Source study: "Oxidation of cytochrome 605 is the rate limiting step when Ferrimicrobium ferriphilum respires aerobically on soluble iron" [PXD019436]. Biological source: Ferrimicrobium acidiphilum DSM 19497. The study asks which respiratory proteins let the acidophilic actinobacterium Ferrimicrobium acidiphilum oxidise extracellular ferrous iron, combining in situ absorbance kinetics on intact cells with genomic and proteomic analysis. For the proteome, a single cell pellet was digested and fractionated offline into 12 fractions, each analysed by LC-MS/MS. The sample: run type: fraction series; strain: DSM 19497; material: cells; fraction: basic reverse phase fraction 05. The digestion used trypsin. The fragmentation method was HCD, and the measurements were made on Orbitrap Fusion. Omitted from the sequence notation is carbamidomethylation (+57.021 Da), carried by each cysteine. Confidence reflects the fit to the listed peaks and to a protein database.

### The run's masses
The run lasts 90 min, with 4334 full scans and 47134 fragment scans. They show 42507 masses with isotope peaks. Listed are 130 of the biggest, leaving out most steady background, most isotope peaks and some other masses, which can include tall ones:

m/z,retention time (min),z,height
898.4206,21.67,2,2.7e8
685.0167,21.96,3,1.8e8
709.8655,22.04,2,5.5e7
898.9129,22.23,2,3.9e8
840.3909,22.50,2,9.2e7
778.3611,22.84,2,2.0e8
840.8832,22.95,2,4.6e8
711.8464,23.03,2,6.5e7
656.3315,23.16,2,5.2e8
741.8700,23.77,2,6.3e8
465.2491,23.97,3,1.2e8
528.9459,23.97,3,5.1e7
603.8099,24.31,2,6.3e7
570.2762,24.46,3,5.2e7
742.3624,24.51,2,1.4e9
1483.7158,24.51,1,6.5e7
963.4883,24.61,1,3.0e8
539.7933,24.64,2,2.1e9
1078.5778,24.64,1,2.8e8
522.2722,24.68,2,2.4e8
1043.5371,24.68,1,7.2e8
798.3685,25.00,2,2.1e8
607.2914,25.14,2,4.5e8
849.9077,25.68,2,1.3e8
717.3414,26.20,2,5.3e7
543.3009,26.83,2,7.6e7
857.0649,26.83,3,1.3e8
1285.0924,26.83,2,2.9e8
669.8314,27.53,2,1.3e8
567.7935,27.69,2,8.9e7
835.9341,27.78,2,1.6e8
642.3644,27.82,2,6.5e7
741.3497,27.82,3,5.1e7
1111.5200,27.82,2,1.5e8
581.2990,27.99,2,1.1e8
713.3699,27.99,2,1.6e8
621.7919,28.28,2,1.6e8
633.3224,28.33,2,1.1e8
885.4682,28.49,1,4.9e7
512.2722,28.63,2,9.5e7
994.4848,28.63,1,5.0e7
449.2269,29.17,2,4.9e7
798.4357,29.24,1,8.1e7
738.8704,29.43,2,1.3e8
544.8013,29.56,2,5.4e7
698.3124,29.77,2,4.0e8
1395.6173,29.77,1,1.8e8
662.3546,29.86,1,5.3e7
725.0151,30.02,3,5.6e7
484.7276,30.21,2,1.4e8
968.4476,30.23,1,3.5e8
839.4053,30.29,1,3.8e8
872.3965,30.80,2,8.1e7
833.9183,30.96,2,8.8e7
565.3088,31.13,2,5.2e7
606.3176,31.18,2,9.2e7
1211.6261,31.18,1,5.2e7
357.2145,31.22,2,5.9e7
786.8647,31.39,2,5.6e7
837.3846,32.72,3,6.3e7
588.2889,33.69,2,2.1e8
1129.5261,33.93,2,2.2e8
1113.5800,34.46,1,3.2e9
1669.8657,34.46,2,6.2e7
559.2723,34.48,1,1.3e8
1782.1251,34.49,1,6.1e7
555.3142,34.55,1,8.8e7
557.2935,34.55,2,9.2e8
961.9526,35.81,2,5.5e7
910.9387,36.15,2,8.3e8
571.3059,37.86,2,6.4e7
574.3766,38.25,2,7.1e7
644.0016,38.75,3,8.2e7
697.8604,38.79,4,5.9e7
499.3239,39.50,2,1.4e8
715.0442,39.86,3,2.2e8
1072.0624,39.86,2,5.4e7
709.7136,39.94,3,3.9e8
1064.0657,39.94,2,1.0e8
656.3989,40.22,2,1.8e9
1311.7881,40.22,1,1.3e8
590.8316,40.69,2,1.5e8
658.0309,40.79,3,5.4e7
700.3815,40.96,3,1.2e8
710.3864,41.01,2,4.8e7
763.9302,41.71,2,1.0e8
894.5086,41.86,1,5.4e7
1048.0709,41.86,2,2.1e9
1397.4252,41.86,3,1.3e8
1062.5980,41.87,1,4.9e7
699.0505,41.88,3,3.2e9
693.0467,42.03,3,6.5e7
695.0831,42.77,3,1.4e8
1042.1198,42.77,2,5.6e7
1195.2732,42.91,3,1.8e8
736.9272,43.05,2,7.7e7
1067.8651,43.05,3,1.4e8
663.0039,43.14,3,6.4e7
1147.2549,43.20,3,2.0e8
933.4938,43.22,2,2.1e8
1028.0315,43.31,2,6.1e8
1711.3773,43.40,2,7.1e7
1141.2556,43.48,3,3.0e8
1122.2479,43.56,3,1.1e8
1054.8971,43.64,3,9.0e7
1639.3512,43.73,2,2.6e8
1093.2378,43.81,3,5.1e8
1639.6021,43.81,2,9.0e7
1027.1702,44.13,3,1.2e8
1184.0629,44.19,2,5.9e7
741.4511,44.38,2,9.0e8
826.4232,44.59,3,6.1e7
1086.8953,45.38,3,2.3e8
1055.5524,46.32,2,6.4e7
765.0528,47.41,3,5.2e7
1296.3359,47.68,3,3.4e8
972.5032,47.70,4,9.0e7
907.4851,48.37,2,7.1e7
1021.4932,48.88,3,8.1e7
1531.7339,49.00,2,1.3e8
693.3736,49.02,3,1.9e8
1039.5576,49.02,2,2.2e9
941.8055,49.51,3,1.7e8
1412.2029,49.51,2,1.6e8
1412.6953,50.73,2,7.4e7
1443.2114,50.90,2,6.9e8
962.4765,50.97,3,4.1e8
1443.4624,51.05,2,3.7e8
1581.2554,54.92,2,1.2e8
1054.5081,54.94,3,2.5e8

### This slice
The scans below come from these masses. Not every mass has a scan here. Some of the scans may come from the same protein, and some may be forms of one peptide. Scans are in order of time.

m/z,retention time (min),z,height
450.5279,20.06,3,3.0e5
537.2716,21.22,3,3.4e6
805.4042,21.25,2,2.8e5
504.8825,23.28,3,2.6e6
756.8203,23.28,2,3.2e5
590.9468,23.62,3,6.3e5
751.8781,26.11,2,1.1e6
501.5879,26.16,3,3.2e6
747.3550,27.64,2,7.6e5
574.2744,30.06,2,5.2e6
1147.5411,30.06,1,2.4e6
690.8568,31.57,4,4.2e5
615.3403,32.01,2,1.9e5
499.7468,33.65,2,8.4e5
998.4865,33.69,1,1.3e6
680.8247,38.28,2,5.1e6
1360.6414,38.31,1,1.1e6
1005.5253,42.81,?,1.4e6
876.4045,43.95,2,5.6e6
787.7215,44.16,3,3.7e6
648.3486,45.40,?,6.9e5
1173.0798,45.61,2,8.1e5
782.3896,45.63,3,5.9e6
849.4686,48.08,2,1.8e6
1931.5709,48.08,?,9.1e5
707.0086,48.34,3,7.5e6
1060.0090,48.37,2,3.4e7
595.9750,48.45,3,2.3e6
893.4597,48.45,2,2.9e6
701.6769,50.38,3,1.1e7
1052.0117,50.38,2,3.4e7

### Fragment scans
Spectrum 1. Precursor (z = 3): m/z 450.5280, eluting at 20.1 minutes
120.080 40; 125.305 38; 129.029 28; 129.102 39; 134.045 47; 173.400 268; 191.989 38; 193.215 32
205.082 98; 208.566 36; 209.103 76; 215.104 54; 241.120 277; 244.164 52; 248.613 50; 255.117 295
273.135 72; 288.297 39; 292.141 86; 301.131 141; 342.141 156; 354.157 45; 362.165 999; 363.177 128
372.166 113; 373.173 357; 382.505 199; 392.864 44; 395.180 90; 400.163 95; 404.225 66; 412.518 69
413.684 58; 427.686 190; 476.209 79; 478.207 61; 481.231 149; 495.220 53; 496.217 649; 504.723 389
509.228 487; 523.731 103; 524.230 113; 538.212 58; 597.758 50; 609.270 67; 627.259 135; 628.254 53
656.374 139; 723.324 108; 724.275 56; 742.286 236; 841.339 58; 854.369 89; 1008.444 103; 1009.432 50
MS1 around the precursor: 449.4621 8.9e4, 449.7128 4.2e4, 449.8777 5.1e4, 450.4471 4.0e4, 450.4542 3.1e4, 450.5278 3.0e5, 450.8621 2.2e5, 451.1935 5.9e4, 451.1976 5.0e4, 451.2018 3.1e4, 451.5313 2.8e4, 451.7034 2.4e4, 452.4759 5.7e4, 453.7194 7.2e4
Fragment matches: 134.045 y1, 205.082 y2, 342.141 y3, 496.217 y5, 248.613 y5++, 627.259 y6, 742.286 y7, 301.131 b2, 372.166 b3, 509.228 b4, 255.117 b4++, 723.324 b6, 362.165 b6++, 854.369 b7, 427.686 b7++, 476.209 b8++, 1008.444 b9, 504.723 b9++, 478.207 y5-H2O, 724.275 y7-H2O, 597.758 y11-H2O++, 354.157 b3-H2O, 273.135 a2, 481.231 a4, 209.103 int(AH), 215.104 int(VD), 292.141 int(PGH), 363.177 int(PGHA)
Ranked matches:
- HYAHVDMPGHAD (confidence 99%)
From: Elongation factor Tu (tuf, A0A0D8FWX0)

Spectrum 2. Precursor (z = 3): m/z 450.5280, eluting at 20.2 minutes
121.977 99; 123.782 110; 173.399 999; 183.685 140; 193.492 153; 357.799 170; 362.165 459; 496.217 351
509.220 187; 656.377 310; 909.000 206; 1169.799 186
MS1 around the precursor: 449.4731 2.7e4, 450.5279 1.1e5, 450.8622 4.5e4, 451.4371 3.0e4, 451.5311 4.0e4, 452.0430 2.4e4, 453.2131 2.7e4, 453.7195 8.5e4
Same precursor as scan 1 and at about the same time. The peaks in common include that scan's b4, b6++ and y5.
Fragment matches: 496.217 y5, 509.220 b4, 362.165 b6++
Ranked matches:
- HYAHVDMPGHAD (confidence 90%)
From: Elongation factor Tu (tuf, A0A0D8FWX0)

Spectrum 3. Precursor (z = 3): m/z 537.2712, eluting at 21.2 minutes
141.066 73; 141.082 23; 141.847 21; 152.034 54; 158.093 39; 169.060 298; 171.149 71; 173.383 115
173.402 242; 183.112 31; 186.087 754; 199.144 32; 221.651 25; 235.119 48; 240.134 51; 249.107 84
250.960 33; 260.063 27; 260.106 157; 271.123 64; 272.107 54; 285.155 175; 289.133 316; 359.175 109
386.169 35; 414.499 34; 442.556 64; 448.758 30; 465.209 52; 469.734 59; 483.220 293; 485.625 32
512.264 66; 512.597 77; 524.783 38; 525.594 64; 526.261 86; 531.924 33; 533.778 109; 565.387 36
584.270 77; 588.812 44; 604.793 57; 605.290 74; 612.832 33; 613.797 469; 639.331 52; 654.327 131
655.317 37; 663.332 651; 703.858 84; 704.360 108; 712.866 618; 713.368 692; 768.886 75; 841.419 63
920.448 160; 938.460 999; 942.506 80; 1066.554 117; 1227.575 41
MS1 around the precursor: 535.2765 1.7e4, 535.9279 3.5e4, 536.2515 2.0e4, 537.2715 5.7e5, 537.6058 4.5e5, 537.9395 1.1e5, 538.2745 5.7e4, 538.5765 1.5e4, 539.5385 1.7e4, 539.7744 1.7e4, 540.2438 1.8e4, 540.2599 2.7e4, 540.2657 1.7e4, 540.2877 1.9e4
Fragment matches: 249.107 y2, 386.169 y3, 483.220 y4, 584.270 y5, 938.460 y9, 469.734 y9++, 1066.554 y10, 533.778 y10++, 613.797 y11++, 663.332 y12++, 442.556 y12+++, 712.866 y13++, 186.087 b2, 285.155 b3, 612.832 b12++, 465.209 y4-H2O, 920.448 y9-H2O, 524.783 y10-H2O++, 604.793 y11-H2O++, 605.290 y11-NH3++, 703.858 y13-H2O++, 704.360 y13-NH3++, 169.060 b2-NH3, 655.317 b6-NH3, 158.093 a2, 171.149 int(VV-CO), 199.144 int(VV), 235.119 int(PH), 260.106 int(VC), 289.133 int(CK), 359.175 int(VVC), 713.368 y13++ isotope
Ranked matches:
- GQVVCKPGSITPHTE (confidence 99%)
From: Elongation factor Tu (tuf, A0A0D8FWX0)

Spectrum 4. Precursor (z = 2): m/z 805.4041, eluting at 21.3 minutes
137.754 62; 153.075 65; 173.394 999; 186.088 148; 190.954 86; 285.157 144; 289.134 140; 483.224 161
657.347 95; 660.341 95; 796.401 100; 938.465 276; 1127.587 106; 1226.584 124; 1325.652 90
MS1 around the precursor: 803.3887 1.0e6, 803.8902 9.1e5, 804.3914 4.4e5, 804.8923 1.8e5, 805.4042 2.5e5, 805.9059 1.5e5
Same neutral mass as scan 3, in a different charge state and at about the same time. Shared peaks include scan 3's b2, b3, y4 and y9.
Fragment matches: 483.224 y4, 938.465 y9, 1226.584 y11, 1325.652 y12, 186.088 b2, 285.157 b3, 1127.587 b11, 796.401 precursor-H2O++, 289.134 int(CK)
Ranked matches:
- GQVVCKPGSITPHTE (confidence 90%)
From: Elongation factor Tu (tuf, A0A0D8FWX0)

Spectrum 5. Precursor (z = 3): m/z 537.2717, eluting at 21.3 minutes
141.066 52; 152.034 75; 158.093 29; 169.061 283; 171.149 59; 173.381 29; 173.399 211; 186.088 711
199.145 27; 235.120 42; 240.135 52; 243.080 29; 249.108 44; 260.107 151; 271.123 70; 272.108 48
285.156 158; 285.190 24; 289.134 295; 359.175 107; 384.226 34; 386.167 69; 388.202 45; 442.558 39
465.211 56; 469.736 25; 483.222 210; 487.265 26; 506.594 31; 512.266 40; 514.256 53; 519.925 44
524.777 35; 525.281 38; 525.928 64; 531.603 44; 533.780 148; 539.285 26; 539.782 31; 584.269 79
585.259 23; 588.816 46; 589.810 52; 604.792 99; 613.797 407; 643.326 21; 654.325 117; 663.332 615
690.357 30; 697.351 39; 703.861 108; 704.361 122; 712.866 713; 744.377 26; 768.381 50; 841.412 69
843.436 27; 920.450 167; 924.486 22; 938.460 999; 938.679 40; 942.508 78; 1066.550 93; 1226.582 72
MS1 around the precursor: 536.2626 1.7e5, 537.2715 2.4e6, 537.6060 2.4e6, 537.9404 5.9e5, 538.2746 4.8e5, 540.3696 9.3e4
Same neutral mass as scan 4, in a different charge state and at about the same time. The peaks in common include scan 4's b2, b3, y4, y9 and y11.
Fragment matches: 249.108 y2, 386.167 y3, 483.222 y4, 584.269 y5, 697.351 y6, 841.412 y8, 938.460 y9, 469.736 y9++, 1066.550 y10, 533.780 y10++, 1226.582 y11, 613.797 y11++, 663.332 y12++, 442.558 y12+++, 712.866 y13++, 186.088 b2, 285.156 b3, 384.226 b4, 465.211 y4-H2O, 920.450 y9-H2O, 524.777 y10-H2O++, 604.792 y11-H2O++, 654.325 y12-H2O++, 703.861 y13-H2O++, 704.361 y13-NH3++, 768.381 y14-NH3++, 169.061 b2-NH3, 158.093 a2, 531.603 precursor-NH3+++, 171.149 int(VV-CO), 199.145 int(VV), 235.120 int(PH), 260.107 int(VC), 289.134 int(CK), 359.175 int(VVC), 388.202 int(VCK), 525.281 y10-H2O++ isotope
Ranked matches:
- GQVVCKPGSITPHTE (confidence 99%)
From: Elongation factor Tu (tuf, A0A0D8FWX0)

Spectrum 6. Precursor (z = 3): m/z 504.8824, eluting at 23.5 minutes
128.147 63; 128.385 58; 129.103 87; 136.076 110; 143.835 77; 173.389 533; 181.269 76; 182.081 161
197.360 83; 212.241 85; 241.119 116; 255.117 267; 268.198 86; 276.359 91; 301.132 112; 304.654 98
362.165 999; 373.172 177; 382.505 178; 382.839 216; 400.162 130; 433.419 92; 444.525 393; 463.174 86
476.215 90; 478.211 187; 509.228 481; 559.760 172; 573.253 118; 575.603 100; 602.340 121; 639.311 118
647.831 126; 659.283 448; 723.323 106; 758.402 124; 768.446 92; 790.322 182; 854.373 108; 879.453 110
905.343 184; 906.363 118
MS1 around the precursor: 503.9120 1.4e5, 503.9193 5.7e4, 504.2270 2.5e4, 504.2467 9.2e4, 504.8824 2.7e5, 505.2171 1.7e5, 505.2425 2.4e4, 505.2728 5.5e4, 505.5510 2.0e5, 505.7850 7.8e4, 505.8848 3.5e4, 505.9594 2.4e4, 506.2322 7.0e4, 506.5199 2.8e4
Compared with scan 1, this peptide measures about 163.06 Da heavier. The peaks in common include that scan's b2, b4, b4++, b6, b6++, b7 and b8++. Shifted by that mass: scan 1's y5 to 659.283 (y6 here), y6 to 790.322 (y7 here), y7 to 905.343 (y8 here).
Fragment matches: 182.081 y1, 659.283 y6, 790.322 y7, 905.343 y8, 301.132 b2, 509.228 b4, 255.117 b4++, 304.654 b5++, 723.323 b6, 362.165 b6++, 854.373 b7, 476.215 b8++, 573.253 b10++, 136.076 imm(Y)
Ranked matches:
- HYAHVDMPGHADY (confidence 99%)
From: Elongation factor Tu (tuf, A0A0D8FWX0)

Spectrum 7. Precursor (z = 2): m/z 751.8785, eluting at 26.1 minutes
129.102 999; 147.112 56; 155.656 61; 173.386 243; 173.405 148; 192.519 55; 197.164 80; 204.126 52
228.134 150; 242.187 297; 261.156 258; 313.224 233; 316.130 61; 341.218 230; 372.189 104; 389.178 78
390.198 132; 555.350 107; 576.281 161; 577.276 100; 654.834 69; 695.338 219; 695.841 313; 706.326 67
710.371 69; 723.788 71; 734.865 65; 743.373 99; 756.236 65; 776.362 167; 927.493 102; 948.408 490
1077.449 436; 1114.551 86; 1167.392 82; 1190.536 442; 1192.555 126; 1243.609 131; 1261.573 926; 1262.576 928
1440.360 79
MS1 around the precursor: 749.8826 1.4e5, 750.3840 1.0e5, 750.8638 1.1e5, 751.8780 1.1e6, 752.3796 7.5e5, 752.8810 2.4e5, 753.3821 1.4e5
Fragment matches: 147.112 y1, 261.156 y2, 390.198 y3, 576.281 y4, 776.362 y6, 948.408 y8, 1077.449 y9, 1190.536 y10, 1261.573 y11, 695.338 y12++, 242.187 b2, 313.224 b3, 555.350 b5, 129.102 y1-H2O, 372.189 y3-H2O, 710.371 b7-NH3, 743.373 precursor-NH3++, 316.130 int(EW), 695.841 y12++ isotope, 1262.576 y11 isotope
Ranked matches:
- LKALEGDAEWENK (confidence 99%)
From: Elongation factor Tu (tuf, A0A0D8FWX0)

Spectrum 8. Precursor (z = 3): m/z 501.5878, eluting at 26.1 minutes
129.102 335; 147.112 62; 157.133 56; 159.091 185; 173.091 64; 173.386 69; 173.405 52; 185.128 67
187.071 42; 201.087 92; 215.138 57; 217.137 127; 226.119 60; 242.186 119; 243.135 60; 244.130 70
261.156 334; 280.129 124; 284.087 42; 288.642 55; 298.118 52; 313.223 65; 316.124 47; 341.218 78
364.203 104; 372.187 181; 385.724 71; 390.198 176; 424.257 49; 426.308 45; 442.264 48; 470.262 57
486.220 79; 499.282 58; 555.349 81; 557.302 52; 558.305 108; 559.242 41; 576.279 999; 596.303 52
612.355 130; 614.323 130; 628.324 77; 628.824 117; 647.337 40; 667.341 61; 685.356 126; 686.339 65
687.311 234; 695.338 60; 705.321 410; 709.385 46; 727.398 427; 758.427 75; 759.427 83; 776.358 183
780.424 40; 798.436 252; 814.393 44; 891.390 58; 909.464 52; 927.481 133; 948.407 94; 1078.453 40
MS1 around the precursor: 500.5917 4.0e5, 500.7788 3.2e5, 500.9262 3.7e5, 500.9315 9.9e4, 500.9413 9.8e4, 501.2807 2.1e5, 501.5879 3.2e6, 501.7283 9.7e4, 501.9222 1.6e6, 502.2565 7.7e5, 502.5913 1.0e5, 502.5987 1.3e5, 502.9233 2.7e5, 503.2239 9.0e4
The same neutral mass as scan 7, in a different charge state and at about the same time. The peaks in common include that scan's b5, y1, y2, y3, y4, y6, y8 and y12++.
Fragment matches: 147.112 y1, 261.156 y2, 390.198 y3, 576.279 y4, 288.642 y4++, 705.321 y5, 776.358 y6, 891.390 y7, 948.407 y8, 695.338 y12++, 242.186 b2, 313.223 b3, 426.308 b4, 555.349 b5, 727.398 b7, 364.203 b7++, 798.436 b8, 927.481 b9, 129.102 y1-H2O, 244.130 y2-NH3, 372.187 y3-H2O, 280.129 y4-NH3++, 687.311 y5-H2O, 709.385 b7-H2O, 780.424 b8-H2O, 909.464 b9-H2O, 157.133 int(AL-CO), 173.091 int(AE-CO), 185.128 int(AL), 187.071 int(EG), 201.087 int(AE), 215.138 int(LE-CO), 243.135 int(LE), 442.264 int(KALE), 159.091 imm(W)
Ranked matches:
- LKALEGDAEWENK (confidence 99%)
From: Elongation factor Tu (tuf, A0A0D8FWX0)

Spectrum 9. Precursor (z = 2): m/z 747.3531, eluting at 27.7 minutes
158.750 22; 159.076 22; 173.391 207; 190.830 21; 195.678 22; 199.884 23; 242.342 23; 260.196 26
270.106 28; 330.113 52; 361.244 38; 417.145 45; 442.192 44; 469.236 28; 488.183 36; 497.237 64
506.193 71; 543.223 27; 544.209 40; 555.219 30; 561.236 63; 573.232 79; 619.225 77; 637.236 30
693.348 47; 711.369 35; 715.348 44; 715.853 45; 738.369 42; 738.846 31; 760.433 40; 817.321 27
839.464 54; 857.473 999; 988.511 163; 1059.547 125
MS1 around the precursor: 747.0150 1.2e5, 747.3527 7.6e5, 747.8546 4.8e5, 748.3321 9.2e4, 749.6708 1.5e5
Fragment matches: 260.196 y2, 361.244 y3, 857.473 y8, 988.511 y9, 1059.547 y10, 159.076 b2, 506.193 b5, 637.236 b6, 839.464 y8-H2O, 270.106 b3-H2O, 417.145 b4-H2O, 442.192 b5-CH4SO, 488.183 b5-H2O, 573.232 b6-CH4SO, 619.225 b6-H2O, 715.348 precursor-CH4SO++, 738.846 precursor-NH3++, 497.237 int(PGDNI), 715.853 precursor-CH4SO++ isotope
Ranked matches:
- GTEM[+15.9949]AMPGDNITIK (confidence 99%)
From: Elongation factor Tu (tuf, A0A0D8FWX0)

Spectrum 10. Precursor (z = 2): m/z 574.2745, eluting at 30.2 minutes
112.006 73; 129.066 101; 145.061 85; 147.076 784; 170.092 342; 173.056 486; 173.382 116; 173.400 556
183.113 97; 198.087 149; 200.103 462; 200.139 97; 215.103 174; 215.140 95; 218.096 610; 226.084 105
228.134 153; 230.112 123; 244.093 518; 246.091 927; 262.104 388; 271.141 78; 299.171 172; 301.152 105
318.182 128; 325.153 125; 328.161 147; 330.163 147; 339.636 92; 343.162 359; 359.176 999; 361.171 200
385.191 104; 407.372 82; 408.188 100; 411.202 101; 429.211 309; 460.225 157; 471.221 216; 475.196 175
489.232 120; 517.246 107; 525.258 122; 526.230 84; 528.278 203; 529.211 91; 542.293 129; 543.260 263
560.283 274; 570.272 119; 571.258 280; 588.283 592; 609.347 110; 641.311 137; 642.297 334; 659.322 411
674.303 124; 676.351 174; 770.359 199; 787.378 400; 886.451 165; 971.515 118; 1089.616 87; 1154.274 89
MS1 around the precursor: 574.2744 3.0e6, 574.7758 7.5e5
Fragment matches: 147.076 y2, 262.104 y3, 361.171 y4, 489.232 y5, 246.091 b2, 359.176 b3, 460.225 b4, 517.246 b5, 588.283 b6, 659.322 b7, 787.378 b8, 886.451 b9, 129.066 y2-H2O, 244.093 y3-H2O, 343.162 y4-H2O, 471.221 y5-H2O, 570.272 b6-H2O, 571.258 b6-NH3, 641.311 b7-H2O, 642.297 b7-NH3, 770.359 b8-NH3, 218.096 a2, 145.061 int(DG-CO), 173.056 int(DG), 200.103 int(AQ), 200.139 int(QV-CO), 215.103 int(VD), 215.140 int(IT), 228.134 int(QV), 230.112 int(TGA), 271.141 int(AAQ), 299.171 int(AQV), 301.152 int(TGAA), 328.161 int(GAAQ)
Ranked matches:
- NMITGAAQVDGA (confidence 99%)
From: Elongation factor Tu (tuf, A0A0D8FWX0)

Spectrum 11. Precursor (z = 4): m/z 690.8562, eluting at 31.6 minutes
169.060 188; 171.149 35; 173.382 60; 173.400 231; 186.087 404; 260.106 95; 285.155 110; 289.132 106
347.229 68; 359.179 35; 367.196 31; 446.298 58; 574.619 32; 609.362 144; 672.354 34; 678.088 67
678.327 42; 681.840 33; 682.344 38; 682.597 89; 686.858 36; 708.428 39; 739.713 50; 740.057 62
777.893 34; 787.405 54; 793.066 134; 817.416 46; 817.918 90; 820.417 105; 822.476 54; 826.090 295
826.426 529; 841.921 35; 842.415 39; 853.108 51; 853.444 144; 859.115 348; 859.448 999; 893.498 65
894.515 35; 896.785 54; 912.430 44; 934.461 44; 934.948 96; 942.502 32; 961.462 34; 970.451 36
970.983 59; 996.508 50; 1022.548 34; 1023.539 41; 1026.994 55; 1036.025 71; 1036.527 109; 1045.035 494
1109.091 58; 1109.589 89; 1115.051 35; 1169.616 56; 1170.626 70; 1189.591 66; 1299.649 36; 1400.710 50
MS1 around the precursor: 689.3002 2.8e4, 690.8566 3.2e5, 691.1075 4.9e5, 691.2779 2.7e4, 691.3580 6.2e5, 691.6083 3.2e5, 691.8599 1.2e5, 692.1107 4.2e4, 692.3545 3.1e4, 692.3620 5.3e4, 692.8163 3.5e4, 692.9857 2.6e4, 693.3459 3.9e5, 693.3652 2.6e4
Against scan 5, the neutral mass is about 1150.60 Da heavier. The peaks in common include scan 5's b2 and b3. Moved by the same mass, divided by the ion's charge: that scan's y9++ to 1045.035 (y19++ here), y10++ to 1109.091 (y20++ here), y12+++ to 826.090 (y22+++ here).
Fragment matches: 347.229 y3, 446.298 y4, 609.362 y5, 708.428 y6, 822.476 y7, 893.498 y8, 1022.548 y9, 1169.616 y10, 817.416 y14++, 996.508 y18++, 1045.035 y19++, 1109.091 y20++, 739.713 y20+++, 793.066 y21+++, 826.090 y22+++, 859.115 y23+++, 186.087 b2, 285.155 b3, 672.354 b6, 826.426 b8, 934.461 b17++, 1026.994 b19++, 1036.025 y19-H2O++, 1036.527 y19-NH3++, 169.060 b2-NH3, 367.196 b4-NH3, 1109.589 b11-H2O, 787.405 b15-H2O++, 961.462 b18-NH3++, 260.106 int(VC), 289.132 int(CK), 817.918 y14++ isotope, 859.448 y23+++ isotope, 1170.626 y10 isotope
Ranked matches:
- GQVVCKPGSITPHTEFEANVYVLSK (confidence 99%)
From: Elongation factor Tu (tuf, A0A0D8FWX0)

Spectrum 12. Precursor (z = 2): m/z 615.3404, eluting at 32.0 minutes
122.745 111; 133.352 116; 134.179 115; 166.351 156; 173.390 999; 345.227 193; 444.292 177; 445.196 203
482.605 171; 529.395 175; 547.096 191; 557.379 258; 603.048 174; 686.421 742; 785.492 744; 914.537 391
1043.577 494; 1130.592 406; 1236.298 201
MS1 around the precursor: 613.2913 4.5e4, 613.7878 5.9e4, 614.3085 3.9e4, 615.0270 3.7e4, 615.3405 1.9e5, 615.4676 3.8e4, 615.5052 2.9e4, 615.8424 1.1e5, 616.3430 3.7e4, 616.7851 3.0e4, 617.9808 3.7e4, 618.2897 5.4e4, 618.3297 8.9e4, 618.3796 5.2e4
Fragment matches: 345.227 y3, 444.292 y4, 557.379 y5, 686.421 y6, 785.492 y7, 914.537 y8, 1043.577 y9, 445.196 b4
Ranked matches:
- VSEEVEIVGLR (confidence 99%)
From: Elongation factor Tu (tuf, A0A0D8FWX0)

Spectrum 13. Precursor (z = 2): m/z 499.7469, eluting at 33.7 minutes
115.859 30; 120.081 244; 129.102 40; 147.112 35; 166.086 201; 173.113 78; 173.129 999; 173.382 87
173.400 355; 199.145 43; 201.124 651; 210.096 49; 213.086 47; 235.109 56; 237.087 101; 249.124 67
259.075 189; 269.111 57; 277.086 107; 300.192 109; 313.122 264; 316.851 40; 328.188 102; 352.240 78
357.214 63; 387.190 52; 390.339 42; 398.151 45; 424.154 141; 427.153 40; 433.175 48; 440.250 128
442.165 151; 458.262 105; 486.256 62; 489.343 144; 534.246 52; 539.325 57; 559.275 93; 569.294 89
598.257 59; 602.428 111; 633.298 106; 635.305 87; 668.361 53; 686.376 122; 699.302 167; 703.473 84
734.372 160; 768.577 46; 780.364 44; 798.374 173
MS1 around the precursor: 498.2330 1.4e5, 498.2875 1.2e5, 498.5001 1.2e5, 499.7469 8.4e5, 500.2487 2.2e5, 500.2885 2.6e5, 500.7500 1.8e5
Fragment matches: 166.086 y1, 313.122 y2, 442.165 y3, 598.257 y5, 699.302 y6, 798.374 y7, 201.124 b2, 300.192 b3, 458.262 b5, 686.376 b7, 249.124 y2-CH4SO, 424.154 y3-H2O, 635.305 y6-CH4SO, 734.372 y7-CH4SO, 780.364 y7-H2O, 440.250 b5-H2O, 539.325 b6-H2O, 668.361 b7-H2O, 173.129 a2, 199.145 int(VV), 259.075 int(EM[+15.9949]-H2O), 277.086 int(EM[+15.9949]), 357.214 int(VVTG), 387.190 int(TGVE), 433.175 int(GVEM[+15.9949]), 120.081 imm(F)
Ranked matches:
- TVVTGVEM[+15.9949]F (confidence 99%)
From: Elongation factor Tu (tuf, A0A0D8FWX0)

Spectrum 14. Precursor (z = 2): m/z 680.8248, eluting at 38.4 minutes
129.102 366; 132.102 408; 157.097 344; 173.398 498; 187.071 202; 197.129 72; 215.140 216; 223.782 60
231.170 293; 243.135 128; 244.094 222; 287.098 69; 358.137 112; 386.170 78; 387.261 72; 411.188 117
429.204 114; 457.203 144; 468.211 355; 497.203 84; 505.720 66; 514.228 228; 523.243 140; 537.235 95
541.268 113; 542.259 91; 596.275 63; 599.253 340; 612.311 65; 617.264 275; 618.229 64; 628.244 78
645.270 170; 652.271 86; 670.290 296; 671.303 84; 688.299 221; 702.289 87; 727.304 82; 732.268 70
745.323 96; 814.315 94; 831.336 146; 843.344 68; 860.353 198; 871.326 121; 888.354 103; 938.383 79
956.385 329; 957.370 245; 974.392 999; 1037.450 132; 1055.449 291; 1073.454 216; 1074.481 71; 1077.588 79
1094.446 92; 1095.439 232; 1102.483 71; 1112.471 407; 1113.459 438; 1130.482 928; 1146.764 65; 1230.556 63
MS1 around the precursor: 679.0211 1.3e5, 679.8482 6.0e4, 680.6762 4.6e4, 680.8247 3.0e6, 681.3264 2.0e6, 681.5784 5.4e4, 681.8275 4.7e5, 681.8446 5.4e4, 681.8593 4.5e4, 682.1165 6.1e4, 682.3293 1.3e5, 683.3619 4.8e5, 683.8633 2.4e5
Fragment matches: 132.102 y1, 231.170 y2, 387.261 y4, 243.135 b2, 429.204 b4, 617.264 b6, 688.299 b7, 745.323 b8, 860.353 b9, 974.392 b10, 1073.454 b11, 1130.482 b12, 411.188 b4-H2O, 468.211 b5-H2O, 599.253 b6-H2O, 670.290 b7-H2O, 727.304 b8-H2O, 956.385 b10-H2O, 957.370 b10-NH3, 1055.449 b11-H2O, 1112.471 b12-H2O, 1113.459 b12-NH3, 215.140 a2, 1102.483 a12, 129.102 int(VG-CO), 157.097 int(VG), 187.071 int(GE), 244.094 int(GEG), 287.098 int(GDN), 358.137 int(AGDN), 386.170 int(GDNV)
Ranked matches:
- ELGEGMAGDNVGVL (confidence 99%)
From: Elongation factor Tu (tuf, A0A0D8FWX0)

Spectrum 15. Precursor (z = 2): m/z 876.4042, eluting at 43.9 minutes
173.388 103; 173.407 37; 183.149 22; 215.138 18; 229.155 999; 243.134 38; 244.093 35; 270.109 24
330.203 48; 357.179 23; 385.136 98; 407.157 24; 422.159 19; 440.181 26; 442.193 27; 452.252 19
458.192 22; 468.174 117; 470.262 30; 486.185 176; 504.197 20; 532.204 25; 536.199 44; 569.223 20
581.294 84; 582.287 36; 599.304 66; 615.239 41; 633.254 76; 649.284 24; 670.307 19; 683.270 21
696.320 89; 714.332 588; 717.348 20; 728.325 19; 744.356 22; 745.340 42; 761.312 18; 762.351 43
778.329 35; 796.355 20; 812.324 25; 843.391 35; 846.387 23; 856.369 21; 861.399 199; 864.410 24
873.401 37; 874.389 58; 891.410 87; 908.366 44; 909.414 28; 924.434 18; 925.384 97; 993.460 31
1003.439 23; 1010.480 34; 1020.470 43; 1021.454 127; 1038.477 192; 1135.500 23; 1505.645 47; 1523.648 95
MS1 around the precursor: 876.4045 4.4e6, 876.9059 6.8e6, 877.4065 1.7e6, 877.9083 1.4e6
Fragment matches: 229.155 y2, 330.203 y3, 714.332 y7, 861.399 y8, 243.134 b2, 470.262 b4, 599.304 b5, 891.410 b7, 1038.477 b8, 1523.648 b13, 696.320 y7-H2O, 843.391 y8-H2O, 1135.500 y10-H2O, 452.252 b4-H2O, 581.294 b5-H2O, 744.356 b6-H2O, 745.340 b6-NH3, 873.401 b7-H2O, 874.389 b7-NH3, 1020.470 b8-H2O, 1021.454 b8-NH3, 1505.645 b13-H2O, 215.138 a2, 1010.480 a8, 244.093 int(NE), 270.109 int(PGD), 357.179 int(LNE), 385.136 int(PGDD), 407.157 int(NEY), 422.159 int(EYE), 440.181 int(YEF), 486.185 int(PGDDT), 536.199 int(NEYE), 569.223 int(EYEF)
Ranked matches:
- ELLNEYEFPGDDTPI (confidence 99%)
From: Elongation factor Tu (tuf, A0A0D8FWX0)

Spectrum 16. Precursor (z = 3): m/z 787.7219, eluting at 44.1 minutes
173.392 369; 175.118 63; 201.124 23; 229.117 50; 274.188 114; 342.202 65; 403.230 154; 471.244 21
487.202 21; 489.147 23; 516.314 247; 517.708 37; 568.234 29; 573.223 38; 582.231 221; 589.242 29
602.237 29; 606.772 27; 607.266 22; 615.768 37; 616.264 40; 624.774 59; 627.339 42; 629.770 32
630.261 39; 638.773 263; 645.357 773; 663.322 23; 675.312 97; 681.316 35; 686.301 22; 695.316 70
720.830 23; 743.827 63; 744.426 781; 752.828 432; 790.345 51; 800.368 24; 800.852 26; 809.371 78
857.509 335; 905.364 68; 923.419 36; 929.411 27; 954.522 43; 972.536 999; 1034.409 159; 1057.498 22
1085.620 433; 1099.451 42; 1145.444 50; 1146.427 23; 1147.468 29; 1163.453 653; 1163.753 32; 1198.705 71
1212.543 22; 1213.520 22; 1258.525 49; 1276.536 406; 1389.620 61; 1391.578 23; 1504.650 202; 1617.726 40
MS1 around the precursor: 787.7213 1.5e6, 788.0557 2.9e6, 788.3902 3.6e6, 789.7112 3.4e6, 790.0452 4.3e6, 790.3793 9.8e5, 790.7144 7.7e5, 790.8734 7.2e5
Fragment matches: 175.118 y1, 274.188 y2, 403.230 y3, 516.314 y4, 645.357 y5, 744.426 y6, 857.509 y7, 972.536 y8, 1085.620 y9, 1198.705 y10, 675.312 b6, 790.345 b7, 905.364 b8, 1034.409 b9, 517.708 b9++, 1163.453 b10, 582.231 b10++, 1276.536 b11, 638.773 b11++, 1389.620 b12, 695.316 b12++, 1504.650 b13, 752.828 b13++, 1617.726 b14, 809.371 b14++, 923.419 b16++, 954.522 y8-H2O, 1099.451 b10-CH4SO, 1145.444 b10-H2O, 1146.427 b10-NH3, 573.223 b10-H2O++, 1212.543 b11-CH4SO, 1258.525 b11-H2O, 629.770 b11-H2O++, 630.261 b11-NH3++, 743.827 b13-H2O++, 800.368 b14-H2O++, 800.852 b14-NH3++, 201.124 int(LD-CO), 229.117 int(LD), 342.202 int(LLD), 471.244 int(ELLD), 487.202 int(DEEL), 489.147 int(DDEE)
Ranked matches:
- NKADM[+15.9949]VDDEELLDLVELEVR (confidence 98%)
From: Elongation factor Tu (tuf, A0A0D8FWX0)

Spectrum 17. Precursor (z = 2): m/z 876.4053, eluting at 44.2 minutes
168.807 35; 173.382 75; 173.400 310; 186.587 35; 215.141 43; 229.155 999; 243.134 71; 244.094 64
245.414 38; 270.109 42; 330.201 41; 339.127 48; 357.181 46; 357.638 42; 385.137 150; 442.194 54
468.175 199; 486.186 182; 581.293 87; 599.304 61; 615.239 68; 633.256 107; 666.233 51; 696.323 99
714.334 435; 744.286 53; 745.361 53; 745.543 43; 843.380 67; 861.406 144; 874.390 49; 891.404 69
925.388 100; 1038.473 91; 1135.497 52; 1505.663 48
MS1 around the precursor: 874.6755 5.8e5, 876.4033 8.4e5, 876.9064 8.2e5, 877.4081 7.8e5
Same precursor as scan 15 and at about the same time. The peaks in common include that scan's b2, b5, b7, b8, y2, y3, y7 and y8.
Fragment matches: 229.155 y2, 330.201 y3, 714.334 y7, 861.406 y8, 243.134 b2, 599.304 b5, 891.404 b7, 1038.473 b8, 696.323 y7-H2O, 843.380 y8-H2O, 1135.497 y10-H2O, 581.293 b5-H2O, 874.390 b7-NH3, 1505.663 b13-H2O, 215.141 a2, 244.094 int(NE), 270.109 int(PGD), 385.137 int(PGDD), 486.186 int(PGDDT)
Ranked matches:
- ELLNEYEFPGDDTPI (confidence 90%)
From: Elongation factor Tu (tuf, A0A0D8FWX0)

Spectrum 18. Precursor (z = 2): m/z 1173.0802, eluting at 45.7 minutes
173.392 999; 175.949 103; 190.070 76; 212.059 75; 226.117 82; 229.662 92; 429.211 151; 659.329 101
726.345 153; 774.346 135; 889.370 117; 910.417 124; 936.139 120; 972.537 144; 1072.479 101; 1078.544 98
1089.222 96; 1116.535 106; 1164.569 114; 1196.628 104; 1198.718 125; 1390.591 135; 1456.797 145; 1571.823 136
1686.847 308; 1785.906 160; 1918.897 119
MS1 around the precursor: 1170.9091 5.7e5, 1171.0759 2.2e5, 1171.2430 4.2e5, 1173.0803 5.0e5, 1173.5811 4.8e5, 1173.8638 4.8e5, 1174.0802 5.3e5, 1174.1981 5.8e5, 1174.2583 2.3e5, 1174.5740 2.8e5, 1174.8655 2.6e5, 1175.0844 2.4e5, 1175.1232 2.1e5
Against scan 16, the neutral mass is about 16.00 Da lighter. The peaks in common include scan 16's y8 and y10. Shifted by that mass: that scan's b6 to 659.329, b7 to 774.346, b8 to 889.370.
Fragment matches: 972.537 y8, 1198.718 y10, 1456.797 y12, 1571.823 y13, 1686.847 y14, 1785.906 y15, 429.211 b4, 659.329 b6, 774.346 b7, 889.370 b8, 226.117 b2-NH3, 1164.569 precursor-NH3++
Ranked matches:
- NKADMVDDEELLDLVELEVR (confidence 90%)
From: Elongation factor Tu (tuf, A0A0D8FWX0)

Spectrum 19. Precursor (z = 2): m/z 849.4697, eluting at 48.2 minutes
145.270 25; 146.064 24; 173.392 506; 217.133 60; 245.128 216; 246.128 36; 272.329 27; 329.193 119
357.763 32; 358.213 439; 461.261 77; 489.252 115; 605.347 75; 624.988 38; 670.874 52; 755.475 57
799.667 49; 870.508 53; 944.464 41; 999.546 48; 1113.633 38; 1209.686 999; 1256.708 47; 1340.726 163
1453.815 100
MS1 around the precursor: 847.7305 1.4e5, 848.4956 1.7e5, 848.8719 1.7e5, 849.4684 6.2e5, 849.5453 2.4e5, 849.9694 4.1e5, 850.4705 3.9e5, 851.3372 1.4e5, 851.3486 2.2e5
Fragment matches: 329.193 y3, 755.475 y7, 870.508 y8, 999.546 y9, 1209.686 y11, 605.347 y11++, 1340.726 y12, 670.874 y12++, 1453.815 y13, 245.128 b2, 358.213 b3, 489.252 b4, 217.133 a2, 461.261 a4
Ranked matches:
- PFLMPIEDVLTIPGR (confidence 99%)
From: Elongation factor Tu (tuf, A0A0D8FWX0)

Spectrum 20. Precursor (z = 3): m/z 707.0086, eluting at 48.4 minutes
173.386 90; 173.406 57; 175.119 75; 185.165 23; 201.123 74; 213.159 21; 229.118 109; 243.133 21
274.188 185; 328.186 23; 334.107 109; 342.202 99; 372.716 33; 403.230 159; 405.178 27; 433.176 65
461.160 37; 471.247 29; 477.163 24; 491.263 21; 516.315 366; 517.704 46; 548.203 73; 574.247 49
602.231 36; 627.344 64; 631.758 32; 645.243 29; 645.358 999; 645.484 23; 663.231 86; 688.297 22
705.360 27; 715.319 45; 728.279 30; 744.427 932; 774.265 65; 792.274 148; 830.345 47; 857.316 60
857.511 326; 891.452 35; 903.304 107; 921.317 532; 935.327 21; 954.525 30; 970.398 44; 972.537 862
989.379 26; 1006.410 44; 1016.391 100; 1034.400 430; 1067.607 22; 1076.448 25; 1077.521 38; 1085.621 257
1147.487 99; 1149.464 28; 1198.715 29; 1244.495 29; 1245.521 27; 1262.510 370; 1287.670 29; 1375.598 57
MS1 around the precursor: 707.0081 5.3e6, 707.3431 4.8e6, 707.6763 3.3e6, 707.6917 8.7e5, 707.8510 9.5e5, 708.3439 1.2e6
Against scan 16, the neutral mass is about 242.14 Da lighter. Shared peaks include that scan's y3, y4, y5, y6, y7, y8, y9 and y10. Moved by the same mass: that scan's b6 to 433.176 (b4 here), b7 to 548.203 (b5 here), b8 to 663.231 (b6 here), b9 to 792.274 (b7 here), b10 to 921.317 (b8 here).
Fragment matches: 175.119 y1, 274.188 y2, 403.230 y3, 516.315 y4, 645.358 y5, 744.427 y6, 372.716 y6++, 857.511 y7, 972.537 y8, 1085.621 y9, 1198.715 y10, 334.107 b3, 433.176 b4, 548.203 b5, 663.231 b6, 792.274 b7, 921.317 b8, 1034.400 b9, 1147.487 b10, 1262.510 b11, 1375.598 b12, 627.344 y5-H2O, 954.525 y8-H2O, 1067.607 y9-H2O, 728.279 b7-CH4SO, 774.265 b7-H2O, 857.316 b8-CH4SO, 903.304 b8-H2O, 970.398 b9-CH4SO, 1016.391 b9-H2O, 1244.495 b11-H2O, 405.178 a4, 1006.410 a9, 185.165 int(LV-CO), 201.123 int(LD-CO), 213.159 int(LV), 229.118 int(LD), 243.133 int(EL), 328.186 int(DLV), 342.202 int(LLD), 471.247 int(ELLD), 477.163 int(DM[+15.9949]VD)
Ranked matches:
- ADM[+15.9949]VDDEELLDLVELEVR (confidence 99%)
From: Elongation factor Tu (tuf, A0A0D8FWX0)

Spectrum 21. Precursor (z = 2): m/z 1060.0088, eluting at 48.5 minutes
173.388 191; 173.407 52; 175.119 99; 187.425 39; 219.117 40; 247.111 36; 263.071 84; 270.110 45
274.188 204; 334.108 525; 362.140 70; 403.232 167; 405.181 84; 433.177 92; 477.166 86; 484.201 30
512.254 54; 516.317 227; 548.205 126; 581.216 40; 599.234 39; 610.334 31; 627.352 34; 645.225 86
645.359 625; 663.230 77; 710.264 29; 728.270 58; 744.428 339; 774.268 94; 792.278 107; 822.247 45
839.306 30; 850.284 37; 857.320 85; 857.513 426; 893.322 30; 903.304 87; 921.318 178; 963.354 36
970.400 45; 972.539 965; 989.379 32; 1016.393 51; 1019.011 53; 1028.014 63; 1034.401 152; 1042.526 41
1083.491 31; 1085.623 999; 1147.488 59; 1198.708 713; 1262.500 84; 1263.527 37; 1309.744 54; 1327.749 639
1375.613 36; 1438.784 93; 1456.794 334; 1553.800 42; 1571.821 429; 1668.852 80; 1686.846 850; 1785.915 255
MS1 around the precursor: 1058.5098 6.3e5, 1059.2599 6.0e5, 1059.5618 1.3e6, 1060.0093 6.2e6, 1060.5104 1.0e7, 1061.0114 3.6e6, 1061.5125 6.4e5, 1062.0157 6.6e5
The same neutral mass as scan 20, in a different charge state and at about the same time. Shared peaks include that scan's y3, y4, y5, y6, y7, y8, y9 and y10.
Fragment matches: 175.119 y1, 274.188 y2, 403.232 y3, 516.317 y4, 645.359 y5, 744.428 y6, 857.513 y7, 972.539 y8, 1085.623 y9, 1198.708 y10, 1327.749 y11, 1456.794 y12, 1571.821 y13, 1686.846 y14, 1785.915 y15, 334.108 b3, 433.177 b4, 548.205 b5, 663.230 b6, 792.278 b7, 921.318 b8, 1034.401 b9, 1147.488 b10, 627.352 y5-H2O, 1309.744 y11-H2O, 1438.784 y12-H2O, 1553.800 y13-H2O, 1668.852 y14-H2O, 270.110 b3-CH4SO, 599.234 b6-CH4SO, 645.225 b6-H2O, 728.270 b7-CH4SO, 774.268 b7-H2O, 857.320 b8-CH4SO, 903.304 b8-H2O, 970.400 b9-CH4SO, 1016.393 b9-H2O, 1083.491 b10-CH4SO, 405.181 a4, 893.322 a8, 1028.014 precursor-CH4SO++, 219.117 int(M[+15.9949]V-CO), 247.111 int(M[+15.9949]V), 263.071 int(DM[+15.9949]), 362.140 int(DM[+15.9949]V), 477.166 int(DM[+15.9949]VD)
Ranked matches:
- ADM[+15.9949]VDDEELLDLVELEVR (confidence 99%)
From: Elongation factor Tu (tuf, A0A0D8FWX0)

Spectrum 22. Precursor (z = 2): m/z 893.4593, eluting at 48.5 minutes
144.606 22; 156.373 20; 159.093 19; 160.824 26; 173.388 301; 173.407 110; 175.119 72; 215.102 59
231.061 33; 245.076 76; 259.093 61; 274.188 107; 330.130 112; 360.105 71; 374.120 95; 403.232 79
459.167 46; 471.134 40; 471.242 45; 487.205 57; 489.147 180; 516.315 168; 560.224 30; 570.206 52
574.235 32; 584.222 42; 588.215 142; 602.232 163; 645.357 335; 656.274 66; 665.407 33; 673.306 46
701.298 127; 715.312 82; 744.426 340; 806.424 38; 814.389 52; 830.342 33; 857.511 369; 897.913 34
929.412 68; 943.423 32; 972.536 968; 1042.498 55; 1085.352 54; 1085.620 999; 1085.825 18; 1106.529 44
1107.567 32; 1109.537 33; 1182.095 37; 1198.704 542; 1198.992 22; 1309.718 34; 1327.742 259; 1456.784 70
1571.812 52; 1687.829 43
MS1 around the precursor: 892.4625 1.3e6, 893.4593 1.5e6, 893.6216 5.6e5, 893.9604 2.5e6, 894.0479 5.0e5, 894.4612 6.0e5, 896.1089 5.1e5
Compared with scan 18, this peptide measures about 559.24 Da lighter. The peaks in common include scan 18's y8, y10, y12 and y13. Moved by the same mass: that scan's b7 to 215.102 (b2 here), b8 to 330.130 (b3 here).
Fragment matches: 175.119 y1, 274.188 y2, 403.232 y3, 516.315 y4, 645.357 y5, 744.426 y6, 857.511 y7, 972.536 y8, 1085.620 y9, 1198.704 y10, 1327.742 y11, 1456.784 y12, 1571.812 y13, 215.102 b2, 330.130 b3, 459.167 b4, 588.215 b5, 701.298 b6, 814.389 b7, 929.412 b8, 1042.498 b9, 570.206 b5-H2O, 560.224 a5, 673.306 a6, 231.061 int(DD), 245.076 int(DE), 259.093 int(EE), 360.105 int(DDE), 374.120 int(DEE), 471.242 int(ELLD), 487.205 int(DEEL), 489.147 int(DDEE)
Ranked matches:
- VDDEELLDLVELEVR (confidence 99%)
From: Elongation factor Tu (tuf, A0A0D8FWX0)

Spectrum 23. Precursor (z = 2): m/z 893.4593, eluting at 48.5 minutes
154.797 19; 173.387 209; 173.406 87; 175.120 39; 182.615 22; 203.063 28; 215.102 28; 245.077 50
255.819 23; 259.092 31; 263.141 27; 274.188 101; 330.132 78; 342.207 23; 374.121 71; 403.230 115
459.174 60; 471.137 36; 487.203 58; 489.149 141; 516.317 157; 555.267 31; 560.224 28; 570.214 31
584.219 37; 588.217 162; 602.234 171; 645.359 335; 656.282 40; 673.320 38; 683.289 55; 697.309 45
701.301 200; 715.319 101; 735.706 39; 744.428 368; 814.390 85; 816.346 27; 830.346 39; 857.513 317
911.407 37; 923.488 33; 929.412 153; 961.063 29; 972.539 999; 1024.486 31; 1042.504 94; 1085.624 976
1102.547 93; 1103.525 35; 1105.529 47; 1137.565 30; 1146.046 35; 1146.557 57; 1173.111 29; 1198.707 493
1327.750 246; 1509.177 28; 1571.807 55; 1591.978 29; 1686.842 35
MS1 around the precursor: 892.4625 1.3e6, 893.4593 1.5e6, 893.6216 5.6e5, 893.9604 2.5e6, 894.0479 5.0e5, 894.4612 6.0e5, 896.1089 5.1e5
Same precursor as scan 22 and at about the same time. Recurring here: that scan's y4, y5, y6, y7, y8, y9, y10 and y11.
Fragment matches: 175.120 y1, 274.188 y2, 403.230 y3, 516.317 y4, 645.359 y5, 744.428 y6, 857.513 y7, 972.539 y8, 1085.624 y9, 1198.707 y10, 1327.750 y11, 1686.842 y14, 215.102 b2, 330.132 b3, 459.174 b4, 588.217 b5, 701.301 b6, 814.390 b7, 929.412 b8, 1042.504 b9, 683.289 b6-H2O, 911.407 b8-H2O, 1024.486 b9-H2O, 560.224 a5, 245.077 int(DE), 259.092 int(EE), 374.121 int(DEE), 487.203 int(DEEL), 489.149 int(DDEE)
Ranked matches:
- VDDEELLDLVELEVR (confidence 99%)
From: Elongation factor Tu (tuf, A0A0D8FWX0)

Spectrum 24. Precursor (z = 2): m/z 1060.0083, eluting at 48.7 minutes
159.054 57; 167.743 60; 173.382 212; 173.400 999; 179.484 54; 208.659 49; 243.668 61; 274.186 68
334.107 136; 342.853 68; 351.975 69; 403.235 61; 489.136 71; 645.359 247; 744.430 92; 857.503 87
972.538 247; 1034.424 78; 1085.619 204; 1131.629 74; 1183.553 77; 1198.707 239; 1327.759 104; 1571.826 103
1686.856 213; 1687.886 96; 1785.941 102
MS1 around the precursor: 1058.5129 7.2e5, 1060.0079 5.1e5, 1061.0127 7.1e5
The same precursor as scan 21 and at about the same time. The peaks in common include scan 21's y7, y8, y9, y10, y11, y13, y14 and y15.
Fragment matches: 274.186 y2, 403.235 y3, 645.359 y5, 744.430 y6, 857.503 y7, 972.538 y8, 1085.619 y9, 1198.707 y10, 1327.759 y11, 1571.826 y13, 1686.856 y14, 1785.941 y15, 334.107 b3
Ranked matches:
- ADM[+15.9949]VDDEELLDLVELEVR (confidence 99%)
From: Elongation factor Tu (tuf, A0A0D8FWX0)

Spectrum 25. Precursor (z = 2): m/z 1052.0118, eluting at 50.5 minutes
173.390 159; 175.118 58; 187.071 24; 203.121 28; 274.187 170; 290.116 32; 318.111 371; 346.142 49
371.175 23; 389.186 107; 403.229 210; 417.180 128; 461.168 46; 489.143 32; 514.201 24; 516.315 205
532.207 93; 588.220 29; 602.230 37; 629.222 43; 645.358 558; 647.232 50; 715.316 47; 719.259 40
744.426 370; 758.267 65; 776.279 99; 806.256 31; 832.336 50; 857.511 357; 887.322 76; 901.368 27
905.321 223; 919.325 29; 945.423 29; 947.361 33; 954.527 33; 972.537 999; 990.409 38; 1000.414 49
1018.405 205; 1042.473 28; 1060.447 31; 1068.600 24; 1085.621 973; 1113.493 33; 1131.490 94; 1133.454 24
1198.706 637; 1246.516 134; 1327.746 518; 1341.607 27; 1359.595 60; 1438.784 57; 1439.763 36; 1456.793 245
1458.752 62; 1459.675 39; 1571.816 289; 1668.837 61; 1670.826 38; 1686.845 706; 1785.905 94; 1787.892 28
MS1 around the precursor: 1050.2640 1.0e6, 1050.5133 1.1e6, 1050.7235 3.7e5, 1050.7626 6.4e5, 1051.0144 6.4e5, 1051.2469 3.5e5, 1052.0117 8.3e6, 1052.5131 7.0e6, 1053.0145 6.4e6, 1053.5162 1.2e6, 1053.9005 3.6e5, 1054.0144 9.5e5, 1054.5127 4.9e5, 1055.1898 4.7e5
Against scan 24, the neutral mass is about 15.99 Da lighter. Recurring here: that scan's y7, y8, y9, y10, y11, y13, y14 and y15. Shifted by that mass: scan 24's b3 to 318.111.
Fragment matches: 175.118 y1, 274.187 y2, 403.229 y3, 516.315 y4, 645.358 y5, 744.426 y6, 857.511 y7, 972.537 y8, 1085.621 y9, 1198.706 y10, 1327.746 y11, 1456.793 y12, 1571.816 y13, 1686.845 y14, 1785.905 y15, 187.071 b2, 318.111 b3, 417.180 b4, 532.207 b5, 647.232 b6, 776.279 b7, 905.321 b8, 1018.405 b9, 1131.490 b10, 1246.516 b11, 1359.595 b12, 954.527 y8-H2O, 1068.600 y9-NH3, 1438.784 y12-H2O, 1439.763 y12-NH3, 1668.837 y14-H2O, 514.201 b5-H2O, 629.222 b6-H2O, 758.267 b7-H2O, 290.116 a3, 389.186 a4, 990.409 a9, 346.142 int(DMV), 461.168 int(DMVD), 489.143 int(DDEE)
Ranked matches:
- ADMVDDEELLDLVELEVR (confidence 99%)
From: Elongation factor Tu (tuf, A0A0D8FWX0)

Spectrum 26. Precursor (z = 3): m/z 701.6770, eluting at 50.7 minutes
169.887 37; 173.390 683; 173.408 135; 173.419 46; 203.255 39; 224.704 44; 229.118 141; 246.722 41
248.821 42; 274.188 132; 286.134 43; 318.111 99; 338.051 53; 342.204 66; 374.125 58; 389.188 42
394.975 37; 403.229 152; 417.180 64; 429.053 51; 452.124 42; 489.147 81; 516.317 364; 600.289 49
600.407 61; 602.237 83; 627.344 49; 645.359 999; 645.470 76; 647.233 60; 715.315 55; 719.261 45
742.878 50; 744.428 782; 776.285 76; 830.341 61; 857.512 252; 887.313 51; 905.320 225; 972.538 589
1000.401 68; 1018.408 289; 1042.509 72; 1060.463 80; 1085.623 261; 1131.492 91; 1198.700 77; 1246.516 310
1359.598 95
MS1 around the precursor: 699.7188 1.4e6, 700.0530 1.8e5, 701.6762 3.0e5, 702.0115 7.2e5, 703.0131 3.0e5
Same neutral mass as scan 25, at another charge and at about the same time. Recurring here: that scan's y3, y4, y5, y6, y7, y8, y9 and y10.
Fragment matches: 274.188 y2, 403.229 y3, 516.317 y4, 645.359 y5, 744.428 y6, 857.512 y7, 972.538 y8, 1085.623 y9, 1198.700 y10, 318.111 b3, 417.180 b4, 647.233 b6, 776.285 b7, 905.320 b8, 1018.408 b9, 1131.492 b10, 1246.516 b11, 1359.598 b12, 627.344 y5-H2O, 887.313 b8-H2O, 1000.401 b9-H2O, 389.188 a4, 229.118 int(LD), 342.204 int(LLD), 489.147 int(DDEE)
Ranked matches:
- ADMVDDEELLDLVELEVR (confidence 99%)
From: Elongation factor Tu (tuf, A0A0D8FWX0)

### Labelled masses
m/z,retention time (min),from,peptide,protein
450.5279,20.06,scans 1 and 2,HYAHVDMPGHAD,tuf
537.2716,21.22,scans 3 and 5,GQVVCKPGSITPHTE,tuf
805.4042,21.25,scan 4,GQVVCKPGSITPHTE,tuf
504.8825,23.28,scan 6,HYAHVDMPGHADY,tuf
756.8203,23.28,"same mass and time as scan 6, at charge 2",HYAHVDMPGHADY,tuf
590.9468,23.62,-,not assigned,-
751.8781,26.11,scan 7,LKALEGDAEWENK,tuf
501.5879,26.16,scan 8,LKALEGDAEWENK,tuf
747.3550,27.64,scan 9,GTEM[+15.9949]AMPGDNITIK,tuf
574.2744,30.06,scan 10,NMITGAAQVDGA,tuf
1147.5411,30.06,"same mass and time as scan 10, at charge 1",NMITGAAQVDGA,tuf
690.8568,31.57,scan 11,GQVVCKPGSITPHTEFEANVYVLSK,tuf
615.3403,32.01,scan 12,VSEEVEIVGLR,tuf
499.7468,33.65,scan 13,TVVTGVEM[+15.9949]F,tuf
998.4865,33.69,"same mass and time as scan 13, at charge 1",TVVTGVEM[+15.9949]F,tuf
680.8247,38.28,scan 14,ELGEGMAGDNVGVL,tuf
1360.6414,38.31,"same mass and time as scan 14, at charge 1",ELGEGMAGDNVGVL,tuf
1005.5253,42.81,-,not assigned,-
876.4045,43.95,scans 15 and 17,ELLNEYEFPGDDTPI,tuf
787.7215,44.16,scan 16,NKADM[+15.9949]VDDEELLDLVELEVR,tuf
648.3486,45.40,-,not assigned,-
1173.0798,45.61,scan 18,NKADMVDDEELLDLVELEVR,tuf
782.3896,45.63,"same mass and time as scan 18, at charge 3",NKADMVDDEELLDLVELEVR,tuf
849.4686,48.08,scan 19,PFLMPIEDVLTIPGR,tuf
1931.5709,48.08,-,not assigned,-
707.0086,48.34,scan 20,ADM[+15.9949]VDDEELLDLVELEVR,tuf
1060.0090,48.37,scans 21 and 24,ADM[+15.9949]VDDEELLDLVELEVR,tuf
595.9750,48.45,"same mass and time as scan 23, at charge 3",VDDEELLDLVELEVR,tuf
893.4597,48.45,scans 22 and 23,VDDEELLDLVELEVR,tuf
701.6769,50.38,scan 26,ADMVDDEELLDLVELEVR,tuf
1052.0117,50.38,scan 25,ADMVDDEELLDLVELEVR,tuf

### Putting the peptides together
- Scans 1, 2, 3, 4, 5, 6, 7, 8, 9, 10, 11, 12, 13, 14, 15, 16, 17, 18, 19, 20, 21, 22, 23, 24, 25 and 26: 15 peptides of Elongation factor Tu (tuf, A0A0D8FWX0). These scans cover residues 77-89, 92-103, 137-171, 177-189, 211-225, 240-250, 255-263, 266-279, 291-315 and 348-361 of its 395 residues.